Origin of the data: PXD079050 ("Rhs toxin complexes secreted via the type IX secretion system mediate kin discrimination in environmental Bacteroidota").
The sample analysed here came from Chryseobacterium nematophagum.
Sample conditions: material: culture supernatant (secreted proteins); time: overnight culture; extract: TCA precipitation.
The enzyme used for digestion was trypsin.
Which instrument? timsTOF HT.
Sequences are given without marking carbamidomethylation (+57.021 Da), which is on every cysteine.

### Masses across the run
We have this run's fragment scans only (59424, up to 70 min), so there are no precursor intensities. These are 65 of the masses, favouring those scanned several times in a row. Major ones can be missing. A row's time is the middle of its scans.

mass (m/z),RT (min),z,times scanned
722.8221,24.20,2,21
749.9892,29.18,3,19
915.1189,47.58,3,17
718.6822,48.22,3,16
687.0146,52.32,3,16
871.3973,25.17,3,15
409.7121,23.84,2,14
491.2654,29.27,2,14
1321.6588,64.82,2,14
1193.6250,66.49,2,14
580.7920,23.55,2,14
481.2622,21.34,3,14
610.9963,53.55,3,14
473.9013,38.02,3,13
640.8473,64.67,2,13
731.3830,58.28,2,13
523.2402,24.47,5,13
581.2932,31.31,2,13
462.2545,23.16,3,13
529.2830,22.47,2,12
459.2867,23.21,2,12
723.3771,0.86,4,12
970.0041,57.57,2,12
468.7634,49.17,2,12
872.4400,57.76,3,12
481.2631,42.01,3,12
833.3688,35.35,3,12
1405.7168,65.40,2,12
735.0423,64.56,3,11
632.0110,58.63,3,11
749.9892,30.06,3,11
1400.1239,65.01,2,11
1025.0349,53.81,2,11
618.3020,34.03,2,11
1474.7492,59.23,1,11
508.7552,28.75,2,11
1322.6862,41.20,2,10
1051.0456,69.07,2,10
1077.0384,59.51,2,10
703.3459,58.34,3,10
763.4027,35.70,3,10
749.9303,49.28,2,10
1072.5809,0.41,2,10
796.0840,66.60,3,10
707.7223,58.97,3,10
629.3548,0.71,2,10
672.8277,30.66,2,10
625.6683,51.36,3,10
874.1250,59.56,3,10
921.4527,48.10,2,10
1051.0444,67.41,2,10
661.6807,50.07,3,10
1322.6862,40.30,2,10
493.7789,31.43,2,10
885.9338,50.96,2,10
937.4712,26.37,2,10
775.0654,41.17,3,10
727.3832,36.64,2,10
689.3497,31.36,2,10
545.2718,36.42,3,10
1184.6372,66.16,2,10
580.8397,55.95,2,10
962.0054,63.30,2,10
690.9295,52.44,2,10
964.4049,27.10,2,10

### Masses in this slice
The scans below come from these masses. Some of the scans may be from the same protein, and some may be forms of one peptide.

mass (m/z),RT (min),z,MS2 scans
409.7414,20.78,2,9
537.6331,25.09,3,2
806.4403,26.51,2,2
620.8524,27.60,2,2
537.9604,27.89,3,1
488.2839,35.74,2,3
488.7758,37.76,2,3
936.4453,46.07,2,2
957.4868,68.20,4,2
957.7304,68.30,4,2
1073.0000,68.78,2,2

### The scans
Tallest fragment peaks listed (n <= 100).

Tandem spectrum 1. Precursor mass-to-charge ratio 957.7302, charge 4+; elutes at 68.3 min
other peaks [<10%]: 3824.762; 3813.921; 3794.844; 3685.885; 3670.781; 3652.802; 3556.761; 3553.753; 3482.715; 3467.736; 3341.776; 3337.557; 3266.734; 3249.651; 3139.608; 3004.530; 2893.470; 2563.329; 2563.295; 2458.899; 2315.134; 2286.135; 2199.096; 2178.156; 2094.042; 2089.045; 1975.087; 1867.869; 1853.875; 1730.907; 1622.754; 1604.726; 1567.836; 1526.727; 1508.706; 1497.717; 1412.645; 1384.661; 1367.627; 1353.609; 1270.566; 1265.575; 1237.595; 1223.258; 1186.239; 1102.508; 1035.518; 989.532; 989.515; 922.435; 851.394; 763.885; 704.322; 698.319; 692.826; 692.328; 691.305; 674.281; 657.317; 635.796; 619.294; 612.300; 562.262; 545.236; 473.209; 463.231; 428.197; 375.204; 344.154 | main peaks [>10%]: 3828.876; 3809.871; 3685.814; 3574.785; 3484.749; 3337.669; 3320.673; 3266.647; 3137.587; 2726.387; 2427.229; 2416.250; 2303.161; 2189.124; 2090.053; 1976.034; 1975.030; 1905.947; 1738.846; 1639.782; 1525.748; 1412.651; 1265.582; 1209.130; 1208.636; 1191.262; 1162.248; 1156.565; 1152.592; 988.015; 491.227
Labelled peaks: y17 (2090.053), y19 (2303.161), y28 (3337.669), y29 (3484.749), b13 (1412.651), y18 (2189.124), y20 (2416.250), y27 (3266.647), y16 isotope (1976.034), y26 (3137.587), b12 (1265.582), y20++ isotope (1209.130), b15 (1639.782), b16 (1738.846), y31 (3685.814), y16++ (988.015), y29+++ (1162.248), y16 (1975.030), b14 (1525.748), y22 (2726.387), b5 (491.227), y20++ (1208.636), y28-NH3 (3320.673), y30+++ (1191.262), y21 (2563.295), b5-H2O (473.209), b11 (1102.508), b6-NH3 (545.236), a13 (1384.661), y29-NH3 (3467.736), y30-H2O (3553.753), y14 (1730.907), b17 (1853.875), b13-NH3++ (698.319), b6 (562.262), b14-NH3 (1508.706), y13 (1567.836), b7 (691.305), a5 (463.231), a12 (1237.595), b15-NH3 (1622.754), b7-NH3 (674.281), FLN internal (375.204), y19-NH3 (2286.135), y25-H2O (3004.530), b4 (344.154)
Shortlist:
* AANSFAEDKPAYFLNVDPFYYIQ[Deamidated]TDKGFIKEPK (confidence 75%)
Source protein: Uncharacterized protein (D1632_00015, A0A3M7LF57), if the peptide is right

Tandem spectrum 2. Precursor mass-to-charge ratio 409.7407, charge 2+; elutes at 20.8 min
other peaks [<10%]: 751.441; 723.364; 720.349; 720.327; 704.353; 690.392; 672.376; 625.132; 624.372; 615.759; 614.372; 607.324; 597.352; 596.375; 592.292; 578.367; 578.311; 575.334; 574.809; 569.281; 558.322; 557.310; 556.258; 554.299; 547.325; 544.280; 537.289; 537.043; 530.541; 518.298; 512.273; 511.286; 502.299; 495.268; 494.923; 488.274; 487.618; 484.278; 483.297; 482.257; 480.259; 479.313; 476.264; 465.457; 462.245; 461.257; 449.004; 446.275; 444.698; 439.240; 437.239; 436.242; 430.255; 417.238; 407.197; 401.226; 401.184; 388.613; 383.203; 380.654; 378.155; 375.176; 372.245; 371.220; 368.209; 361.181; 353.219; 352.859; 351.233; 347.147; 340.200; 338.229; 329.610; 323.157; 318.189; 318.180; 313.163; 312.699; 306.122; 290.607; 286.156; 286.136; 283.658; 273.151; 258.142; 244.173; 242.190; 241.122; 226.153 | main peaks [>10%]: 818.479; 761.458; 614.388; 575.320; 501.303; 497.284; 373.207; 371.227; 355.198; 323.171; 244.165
Labelled peaks: y5 (614.388), y4 (501.303), prec (818.479), b5 (575.320), y3-H2O (355.198), y3 (373.207), y2 (244.165), y6 (761.458), IKE internal (371.227), a5 (547.325), y4-H2O (483.297), b5-H2O (557.310), b4 (446.275), b6 (672.376), y5-H2O (596.375), IKE-H2O internal (353.219), FIKE internal (518.298), KE internal (258.142), y2-H2O (226.153), b3 (318.180), y5-NH3 (597.352), y4-NH3 (484.278), prec-NH3++ (401.226)
Shortlist:
* GFIKEPK (confidence 99%)
Source protein: Uncharacterized protein (D1632_00015, A0A3M7LF57)

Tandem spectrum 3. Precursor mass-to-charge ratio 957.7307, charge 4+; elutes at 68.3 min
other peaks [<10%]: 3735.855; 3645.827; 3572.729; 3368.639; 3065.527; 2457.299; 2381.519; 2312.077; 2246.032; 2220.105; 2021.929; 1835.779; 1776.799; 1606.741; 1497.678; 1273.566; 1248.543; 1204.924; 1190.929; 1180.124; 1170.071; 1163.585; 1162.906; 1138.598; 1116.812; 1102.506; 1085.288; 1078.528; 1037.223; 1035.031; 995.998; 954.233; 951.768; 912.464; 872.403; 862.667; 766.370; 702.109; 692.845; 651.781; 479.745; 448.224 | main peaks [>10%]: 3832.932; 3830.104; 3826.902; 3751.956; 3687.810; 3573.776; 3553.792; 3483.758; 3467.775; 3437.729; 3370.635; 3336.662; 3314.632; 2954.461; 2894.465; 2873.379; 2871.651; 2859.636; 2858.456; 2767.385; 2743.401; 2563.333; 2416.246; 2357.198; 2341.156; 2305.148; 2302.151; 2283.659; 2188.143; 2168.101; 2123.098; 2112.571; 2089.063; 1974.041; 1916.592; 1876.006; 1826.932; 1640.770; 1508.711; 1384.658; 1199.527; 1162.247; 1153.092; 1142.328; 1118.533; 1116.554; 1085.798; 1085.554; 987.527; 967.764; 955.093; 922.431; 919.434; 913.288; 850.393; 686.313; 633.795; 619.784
Labelled peaks: -
Shortlist: no reliable match

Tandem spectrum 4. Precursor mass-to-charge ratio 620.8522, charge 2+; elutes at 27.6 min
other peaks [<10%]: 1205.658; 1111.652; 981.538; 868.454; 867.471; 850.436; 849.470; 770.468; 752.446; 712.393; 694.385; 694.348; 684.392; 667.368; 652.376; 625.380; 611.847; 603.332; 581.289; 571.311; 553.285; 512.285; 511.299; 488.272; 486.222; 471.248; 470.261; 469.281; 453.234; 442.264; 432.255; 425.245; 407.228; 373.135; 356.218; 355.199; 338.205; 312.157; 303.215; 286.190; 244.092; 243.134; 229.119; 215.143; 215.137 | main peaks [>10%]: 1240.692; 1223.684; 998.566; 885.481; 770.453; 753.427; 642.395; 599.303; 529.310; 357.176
Labelled peaks: y4 (529.310), y7 (885.481), y8 (998.566), prec (1240.692), y6 (770.453), y5 (642.395), y6-NH3 (753.427), IDQ internal (357.176), b5 (599.303), prec-H2O++ (611.847), y2 (303.215), y4-NH3 (512.285), y7-NH3 (868.454), b4-H2O (453.234), y9 (1111.652), b5-H2O (581.289), b4 (471.248), b6 (712.393), b2 (243.134), IIDQ internal (470.261), y8-NH3 (981.538), PEK internal (355.199), b3-H2O (338.205), a5 (571.311), y3 (432.255), b6-H2O (694.385), y6-H2O (752.446), b3 (356.218), y4-H2O (511.299), a2 (215.137), DQ internal (244.092), y7-H2O (867.471), y2-NH3 (286.190), a6 (684.392), ID internal (229.119)
Shortlist:
* EIIDQIPEKR (confidence 99%)
Source protein: Uncharacterized protein (D1632_00015, A0A3M7LF57)

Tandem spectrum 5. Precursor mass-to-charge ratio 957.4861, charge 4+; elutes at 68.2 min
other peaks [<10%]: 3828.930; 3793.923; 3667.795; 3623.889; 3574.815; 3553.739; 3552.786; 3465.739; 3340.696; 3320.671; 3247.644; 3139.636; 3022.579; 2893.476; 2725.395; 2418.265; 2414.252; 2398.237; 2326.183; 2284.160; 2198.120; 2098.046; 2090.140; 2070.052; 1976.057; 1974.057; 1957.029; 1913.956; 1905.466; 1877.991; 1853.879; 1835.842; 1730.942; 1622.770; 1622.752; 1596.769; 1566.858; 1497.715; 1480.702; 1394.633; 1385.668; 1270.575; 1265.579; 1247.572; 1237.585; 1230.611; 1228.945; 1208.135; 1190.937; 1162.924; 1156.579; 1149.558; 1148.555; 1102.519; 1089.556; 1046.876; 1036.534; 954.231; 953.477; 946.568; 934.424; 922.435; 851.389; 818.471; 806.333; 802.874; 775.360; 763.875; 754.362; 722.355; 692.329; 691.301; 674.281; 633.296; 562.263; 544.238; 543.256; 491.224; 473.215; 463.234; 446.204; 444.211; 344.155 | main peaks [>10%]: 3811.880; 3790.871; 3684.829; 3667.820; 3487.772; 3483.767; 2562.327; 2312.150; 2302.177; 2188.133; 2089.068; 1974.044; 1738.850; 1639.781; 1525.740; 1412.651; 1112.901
Labelled peaks: y16 (1974.044), y17 (2089.068), y19 (2302.177), y18 (2188.133), y29 (3483.767), b13 (1412.651), b15 (1639.781), b14 (1525.740), b16 (1738.850), y31 (3684.829), y28+++ (1112.901), y21 (2562.327), b12 (1265.579), y24 (2893.476), b6 (562.263), y20-NH3 (2398.237), b5-H2O (473.215), b5 (491.224), y20++ (1208.135), b11 (1102.519), b12++ (633.296), y19-H2O (2284.160), y29-H2O (3465.739), b17-H2O (1835.842), b15-NH3 (1622.752), y27-H2O (3247.644), prec++ (1913.956), b9 (934.424), y31+++ (1228.945), b13-H2O (1394.633), b17 (1853.879), b7 (691.301), y22 (2725.395), a12 (1237.585), AEDK internal (444.211), b7-NH3 (674.281), b4 (344.155), y31-NH3 (3667.795), y17-NH3++ (1036.534), b12-H2O (1247.572), y30+++ (1190.937), y13 (1566.858), y30-NH3 (3553.739), b14-H2O++ (754.362), y30-H2O (3552.786), b11-NH3++ (543.256), b8 (806.333), y16-NH3 (1957.029), y7 (818.471), a5 (463.234), y8 (946.568)
Shortlist:
* AANSFAEDKPAYFLNVDPFYYIQTDKGFIKEPK (confidence 99%)
Source protein: Uncharacterized protein (D1632_00015, A0A3M7LF57)

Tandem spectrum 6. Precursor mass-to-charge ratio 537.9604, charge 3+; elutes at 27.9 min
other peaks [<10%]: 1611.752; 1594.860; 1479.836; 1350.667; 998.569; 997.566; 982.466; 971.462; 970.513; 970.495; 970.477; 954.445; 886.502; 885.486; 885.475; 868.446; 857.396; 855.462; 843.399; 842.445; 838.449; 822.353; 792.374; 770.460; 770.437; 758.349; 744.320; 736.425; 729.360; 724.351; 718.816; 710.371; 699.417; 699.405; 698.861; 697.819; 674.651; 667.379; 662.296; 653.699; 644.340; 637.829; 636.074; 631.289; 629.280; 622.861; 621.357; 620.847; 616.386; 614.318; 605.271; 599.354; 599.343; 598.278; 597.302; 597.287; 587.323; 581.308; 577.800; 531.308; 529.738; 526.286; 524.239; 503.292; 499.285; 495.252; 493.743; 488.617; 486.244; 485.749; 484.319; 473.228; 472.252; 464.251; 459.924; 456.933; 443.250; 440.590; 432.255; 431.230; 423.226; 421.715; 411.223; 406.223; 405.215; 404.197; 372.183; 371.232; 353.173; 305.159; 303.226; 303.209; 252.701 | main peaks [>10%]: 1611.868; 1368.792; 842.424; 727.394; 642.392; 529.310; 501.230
Relative to scan 4, the neutral mass is about 371.17 Da heavier. Recurring here: that scan's y2, y3, y4, y5, y6, y7 and y8. Moved by the same mass: that scan's b2 to 614.318 (b5 here), b3 to 727.394 (b6 here), b4 to 842.424 (b7 here), b5 to 970.477 (b8 here).
Labelled peaks: y4 (529.310), prec (1611.868), y11 (1368.792), b7 (842.424), b6 (727.394), b4 (501.230), y5 (642.392), y3 (432.255), y7 (885.475), y12-H2O (1479.836), b5 (614.318), y8 (998.569), y2 (303.209), b8 (970.477), y10++ (620.847), a6 (699.405), b6-NH3 (710.371), b8++ (485.749), y11+++ (456.933), b3 (372.183), b5-NH3 (597.287), y7-NH3 (868.446), b7++ (421.715), y6 (770.460), y7++ (443.250)
Shortlist:
* NQ[Deamidated]KEIIDQIPEKR (confidence 75%)
* N[Deamidated]QKEIIDQIPEKR (confidence 20%)
Same sequence; the site is what is uncertain.
Source protein: Uncharacterized protein (D1632_00015, A0A3M7LF57)

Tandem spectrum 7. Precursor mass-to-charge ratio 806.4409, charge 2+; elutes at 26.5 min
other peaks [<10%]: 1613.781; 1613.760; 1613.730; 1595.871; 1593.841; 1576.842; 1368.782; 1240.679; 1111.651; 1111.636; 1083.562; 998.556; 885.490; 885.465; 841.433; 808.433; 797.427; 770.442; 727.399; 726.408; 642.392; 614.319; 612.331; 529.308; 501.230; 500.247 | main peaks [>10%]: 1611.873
Relative to scan 4, the neutral mass is about 371.18 Da heavier. The peaks in common include that scan's y4, y5, y6, y7, y8 and y9. Moved by the same mass: scan 4's b2 to 614.319 (b5 here), b3 to 727.399 (b6 here), b6 to 1083.562 (b9 here).
Labelled peaks: prec (1611.873), y11 (1368.782), y8 (998.556), y6 (770.442), y4 (529.308), y10 (1240.679), prec-H2O++ (797.427), b5 (614.319), y5 (642.392), b9 (1083.562), b4 (501.230), y10-NH3++ (612.331), y7 (885.490), b6 (727.399), y9 (1111.651)
Shortlist:
* NQ[Deamidated]KEIIDQIPEKR (confidence 60%)
* N[Deamidated]QKEIIDQIPEKR (confidence 40%)
Same sequence; the site is what is uncertain.
Source protein: Uncharacterized protein (D1632_00015, A0A3M7LF57)

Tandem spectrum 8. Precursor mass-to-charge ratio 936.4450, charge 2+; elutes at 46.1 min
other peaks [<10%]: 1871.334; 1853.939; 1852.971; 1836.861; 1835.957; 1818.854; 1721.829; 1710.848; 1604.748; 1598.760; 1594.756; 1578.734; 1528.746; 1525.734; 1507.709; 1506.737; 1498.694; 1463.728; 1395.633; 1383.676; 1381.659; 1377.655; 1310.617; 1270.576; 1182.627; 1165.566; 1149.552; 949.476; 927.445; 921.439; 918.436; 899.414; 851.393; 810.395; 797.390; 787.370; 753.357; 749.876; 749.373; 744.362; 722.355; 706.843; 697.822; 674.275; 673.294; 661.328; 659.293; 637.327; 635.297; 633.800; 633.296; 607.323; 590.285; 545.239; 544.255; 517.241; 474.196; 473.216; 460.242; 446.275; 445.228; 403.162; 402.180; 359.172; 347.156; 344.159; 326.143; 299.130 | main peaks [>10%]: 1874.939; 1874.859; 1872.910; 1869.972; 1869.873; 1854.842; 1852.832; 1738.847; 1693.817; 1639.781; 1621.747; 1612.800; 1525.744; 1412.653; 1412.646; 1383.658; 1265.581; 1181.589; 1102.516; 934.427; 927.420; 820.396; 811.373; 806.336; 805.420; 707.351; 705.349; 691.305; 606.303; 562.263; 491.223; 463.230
Against scan 5, the neutral mass is about 1955.04 Da lighter. Shared peaks include that scan's b9, b11, b12, b12++, b13, b14, b15 and b16. Moved by the same mass: that scan's y29 to 1528.746 (y13 here).
Labelled peaks: b15 (1639.781), b15++ (820.396), b16 (1738.847), b12 (1265.581), b7 (691.305), b11 (1102.516), b13 (1412.646), b8 (806.336), y10 (1181.589), b6 (562.263), b9 (934.427), a5 (463.230), b5 (491.223), b5-H2O (473.216), y5-NH3 (590.285), y4 (460.242), b13-NH3 (1395.633), b16-NH3 (1721.829), prec-H2O++ (927.445), y3 (347.156), b6-NH3 (545.239), y11 (1310.617), b7-H2O (673.294), b14-H2O (1507.709), b14 (1525.734), y8-NH3 (921.439), b6-H2O (544.255), a16 (1710.848), b4-H2O (326.143), b4 (344.159), b12++ isotope (633.800), y13 (1528.746), b7-NH3 (674.275), y12 (1381.659), b13-H2O++ (697.822), b12++ (633.296), b5-NH3 (474.196)
Shortlist:
* AANSFAEDKPAYFLNVD (confidence 99%)
Source protein: Uncharacterized protein (D1632_00015, A0A3M7LF57)

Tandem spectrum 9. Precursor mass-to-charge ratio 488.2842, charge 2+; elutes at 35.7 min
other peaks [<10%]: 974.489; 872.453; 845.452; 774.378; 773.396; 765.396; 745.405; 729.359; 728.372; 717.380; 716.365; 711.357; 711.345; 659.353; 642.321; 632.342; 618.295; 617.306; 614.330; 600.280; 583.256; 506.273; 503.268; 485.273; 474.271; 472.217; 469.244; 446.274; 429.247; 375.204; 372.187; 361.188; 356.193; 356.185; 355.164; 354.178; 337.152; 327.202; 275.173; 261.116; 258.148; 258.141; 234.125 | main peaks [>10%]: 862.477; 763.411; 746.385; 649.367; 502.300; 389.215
Labelled peaks: y6 (763.411), y5 (649.367), y7 (862.477), y4 (502.300), y6-NH3 (746.385), y3 (389.215), NFL internal (375.204), y3-NH3 (372.187), y4-NH3 (485.273), y7-NH3 (845.452), y5-NH3 (632.342), b3 (327.202), b4 (474.271), y2-NH3 (258.148), VNF internal (361.188), y2 (275.173), a4 (446.274), LNQ internal (356.193)
Shortlist:
* LVNFLNQK (confidence 99%)
Source protein: Uncharacterized protein (D1632_00015, A0A3M7LF57)

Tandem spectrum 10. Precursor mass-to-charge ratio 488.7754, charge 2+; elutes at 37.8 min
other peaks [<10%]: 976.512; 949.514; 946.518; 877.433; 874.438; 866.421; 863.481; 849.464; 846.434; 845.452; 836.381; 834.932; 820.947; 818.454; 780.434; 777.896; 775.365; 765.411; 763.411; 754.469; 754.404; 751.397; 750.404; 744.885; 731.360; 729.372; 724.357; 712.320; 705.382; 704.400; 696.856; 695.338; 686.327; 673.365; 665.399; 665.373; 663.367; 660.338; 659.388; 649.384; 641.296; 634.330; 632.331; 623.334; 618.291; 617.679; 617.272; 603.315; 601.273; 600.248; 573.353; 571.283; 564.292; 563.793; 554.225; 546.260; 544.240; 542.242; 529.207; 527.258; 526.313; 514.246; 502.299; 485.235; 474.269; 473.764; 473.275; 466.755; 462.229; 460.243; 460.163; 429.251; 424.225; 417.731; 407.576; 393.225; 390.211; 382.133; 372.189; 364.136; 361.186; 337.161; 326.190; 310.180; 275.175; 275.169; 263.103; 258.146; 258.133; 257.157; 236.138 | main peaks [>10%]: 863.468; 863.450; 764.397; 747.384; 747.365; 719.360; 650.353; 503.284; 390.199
Relative to scan 9, the neutral mass is about 0.98 Da heavier. The peaks in common include scan 9's b4 and y2. Shifted by that mass: that scan's y3 to 390.199, y4 to 503.284, y5 to 650.353, y6 to 764.397, y7 to 863.468.
Labelled peaks: y6 (764.397), y5 (650.353), y4 (503.284), y6-NH3 (747.365), y7 (863.468), y3 (390.199), b4 (474.269), y7-NH3 (846.434), VNF internal (361.186), y2-NH3 (258.146), y3-H2O (372.189), y2 (275.169), b3-NH3 (310.180)
Shortlist:
* LVNFLN[Deamidated]QK (confidence 95%)
Source protein: Uncharacterized protein (D1632_00015, A0A3M7LF57)

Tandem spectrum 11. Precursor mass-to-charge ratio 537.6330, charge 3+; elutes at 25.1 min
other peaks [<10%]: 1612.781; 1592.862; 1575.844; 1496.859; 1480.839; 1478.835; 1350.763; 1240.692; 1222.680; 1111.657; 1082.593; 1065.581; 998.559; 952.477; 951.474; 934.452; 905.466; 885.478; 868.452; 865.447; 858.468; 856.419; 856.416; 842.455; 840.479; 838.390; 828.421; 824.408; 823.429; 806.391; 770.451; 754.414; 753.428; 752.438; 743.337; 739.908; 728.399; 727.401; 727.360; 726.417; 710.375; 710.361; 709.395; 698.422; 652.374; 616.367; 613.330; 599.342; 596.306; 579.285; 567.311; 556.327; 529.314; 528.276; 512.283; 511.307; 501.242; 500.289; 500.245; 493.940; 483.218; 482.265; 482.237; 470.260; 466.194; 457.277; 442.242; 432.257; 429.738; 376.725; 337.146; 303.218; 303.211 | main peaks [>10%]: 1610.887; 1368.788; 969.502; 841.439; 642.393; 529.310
Against scan 4, this peptide measures about 370.19 Da heavier. The peaks in common include that scan's y2, y3, y4, y5, y6, y7, y8 and y9. Moved by the same mass: that scan's b2 to 613.330 (b5 here), b3 to 726.417 (b6 here), b4 to 841.439 (b7 here), b5 to 969.502 (b8 here), b6 to 1082.593 (b9 here).
Labelled peaks: y4 (529.310), y11 (1368.788), prec (1610.887), b8 (969.502), b7 (841.439), y5 (642.393), y7 (885.478), b5 (613.330), y10 (1240.692), y6 (770.451), b4 (500.245), y3 (432.257), y2 (303.211), y6-NH3 (753.428), b8-NH3 (952.477), y4-NH3 (512.283), y6-H2O (752.438), b6 (726.417), y9 (1111.657), b5-NH3 (596.306), y8 (998.559), b4-H2O (482.237), IIDQ internal (470.260), b7-NH3 (824.408), b4-NH3 (483.218), y10-H2O (1222.680), a6 (698.422), b7-H2O (823.429), b6-NH3 (709.395), y11-H2O (1350.763), y12-H2O (1478.835), b12-NH3++ (710.375), y6-H2O++ (376.725), y9++ (556.327), b9 (1082.593), y7-NH3 (868.452), y12 (1496.859)
Shortlist:
* NQKEIIDQIPEKR (confidence 99%)
Source protein: Uncharacterized protein (D1632_00015, A0A3M7LF57)

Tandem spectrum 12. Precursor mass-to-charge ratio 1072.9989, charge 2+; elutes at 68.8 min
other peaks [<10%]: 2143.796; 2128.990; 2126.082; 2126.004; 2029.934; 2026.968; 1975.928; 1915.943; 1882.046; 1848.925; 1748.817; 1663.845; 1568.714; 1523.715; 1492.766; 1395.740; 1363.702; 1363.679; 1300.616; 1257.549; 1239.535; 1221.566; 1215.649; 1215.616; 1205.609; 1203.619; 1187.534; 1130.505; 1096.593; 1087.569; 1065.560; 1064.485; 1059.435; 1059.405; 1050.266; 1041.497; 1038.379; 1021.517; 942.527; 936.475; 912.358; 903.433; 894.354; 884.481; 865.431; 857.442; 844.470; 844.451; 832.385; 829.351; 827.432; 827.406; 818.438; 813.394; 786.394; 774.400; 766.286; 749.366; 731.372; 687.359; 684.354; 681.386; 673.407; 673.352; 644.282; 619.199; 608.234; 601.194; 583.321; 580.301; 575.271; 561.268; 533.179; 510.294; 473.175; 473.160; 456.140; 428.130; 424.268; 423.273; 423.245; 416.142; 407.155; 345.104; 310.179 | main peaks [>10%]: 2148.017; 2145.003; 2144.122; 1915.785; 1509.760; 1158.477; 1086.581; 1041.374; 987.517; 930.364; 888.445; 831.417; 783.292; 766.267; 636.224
Labelled peaks: y8 (888.445), y9 (987.517), y7 (831.417), b10 (1158.477), b7-NH3 (766.267), b7 (783.292), b8 (930.364), b6 (636.224), y10 (1086.581), y13 (1509.760), b4 (416.142), b5 (473.160), y6 (774.400), y11 (1215.616), b9 (1059.405), y4 (510.294), b6-NH3 (619.199), b5-NH3 (456.140), y5 (673.352), b3 (345.104), b11 (1257.549), prec-NH3++ (1064.485), a6 (608.234), y2 (310.179), y18 (2029.934), b11-H2O (1239.535), b8-H2O (912.358), y15++ (865.431)
Shortlist:
* DDNAGYFFEVVGGTYSLYK (confidence 99%)
Source protein: Uncharacterized protein (D1632_00015, A0A3M7LF57)

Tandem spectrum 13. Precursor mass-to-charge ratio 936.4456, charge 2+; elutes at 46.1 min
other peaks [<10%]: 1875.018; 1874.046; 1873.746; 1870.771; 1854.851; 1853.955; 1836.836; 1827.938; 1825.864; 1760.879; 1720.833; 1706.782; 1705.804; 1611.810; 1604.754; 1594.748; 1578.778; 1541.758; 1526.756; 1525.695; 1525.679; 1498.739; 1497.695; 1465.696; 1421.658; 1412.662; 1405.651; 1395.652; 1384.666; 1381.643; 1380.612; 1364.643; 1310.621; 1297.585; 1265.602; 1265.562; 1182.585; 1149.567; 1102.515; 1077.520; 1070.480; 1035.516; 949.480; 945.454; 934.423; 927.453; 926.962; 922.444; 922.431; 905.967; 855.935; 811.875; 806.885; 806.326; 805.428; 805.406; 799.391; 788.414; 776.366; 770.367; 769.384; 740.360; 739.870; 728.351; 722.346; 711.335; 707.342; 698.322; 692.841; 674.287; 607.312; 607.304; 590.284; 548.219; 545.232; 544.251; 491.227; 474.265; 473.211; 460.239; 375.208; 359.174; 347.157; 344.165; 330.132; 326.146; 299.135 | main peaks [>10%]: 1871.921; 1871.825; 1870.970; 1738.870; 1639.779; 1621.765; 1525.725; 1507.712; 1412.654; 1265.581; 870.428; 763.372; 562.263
Same precursor as scan 8 and at about the same time. Shared peaks include that scan's b13, b14, b15, b16, y3, y4, y11 and y12.
Labelled peaks: b15 (1639.779), b14 (1525.725), b13 (1412.654), b12 (1265.581), b16 (1738.870), b6 (562.263), b15-H2O (1621.765), b14++ (763.372), b14-H2O (1507.712), prec-H2O++ (927.453), b16-H2O (1720.833), y12 (1381.643), b5 (491.227), y3 (347.157), b8 (806.326), b6-NH3 (545.232), b5-H2O (473.211), y4 (460.239), b11 (1102.515), y5-NH3 (590.284), b9 (934.423), y6 (770.367), y14-H2O++ (799.391), y11 (1310.621), b7-NH3 (674.287), y5 (607.312), y12-NH3 (1364.643), b6-H2O (544.251), b4-H2O (326.146), y3-NH3 (330.132), b15-NH3++ (811.875), b13-NH3++ (698.322)
Shortlist:
* AANSFAEDKPAYFLNVD (confidence 99%)
Source protein: Uncharacterized protein (D1632_00015, A0A3M7LF57)

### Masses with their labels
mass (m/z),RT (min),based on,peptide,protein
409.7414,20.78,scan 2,GFIKEPK,Uncharacterized protein (A0A3M7LF57)
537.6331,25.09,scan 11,NQKEIIDQIPEKR,Uncharacterized protein (A0A3M7LF57)
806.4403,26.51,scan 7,NQ[Deamidated]KEIIDQIPEKR (site uncertain),Uncharacterized protein (A0A3M7LF57)
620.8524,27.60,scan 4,EIIDQIPEKR,Uncharacterized protein (A0A3M7LF57)
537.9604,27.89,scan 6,NQ[Deamidated]KEIIDQIPEKR (site uncertain),Uncharacterized protein (A0A3M7LF57)
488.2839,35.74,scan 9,LVNFLNQK,Uncharacterized protein (A0A3M7LF57)
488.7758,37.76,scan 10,LVNFLN[Deamidated]QK,Uncharacterized protein (A0A3M7LF57)
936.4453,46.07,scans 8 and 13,AANSFAEDKPAYFLNVD,Uncharacterized protein (A0A3M7LF57)
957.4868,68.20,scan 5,AANSFAEDKPAYFLNVDPFYYIQTDKGFIKEPK,Uncharacterized protein (A0A3M7LF57)
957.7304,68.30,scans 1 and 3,AANSFAEDKPAYFLNVDPFYYIQ[Deamidated]TDKGFIKEPK (uncertain),"Uncharacterized protein (A0A3M7LF57), if the peptide is right"
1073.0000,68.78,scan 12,DDNAGYFFEVVGGTYSLYK,Uncharacterized protein (A0A3M7LF57)

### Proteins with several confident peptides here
- Scans 2, 4, 5, 6, 7, 8, 9, 10, 11, 12 and 13: 7 peptides of Uncharacterized protein (D1632_00015, A0A3M7LF57). These scans cover residues 125-143, 155-200 and 223-230 of its 230 residues. Scan 1 may belong here too.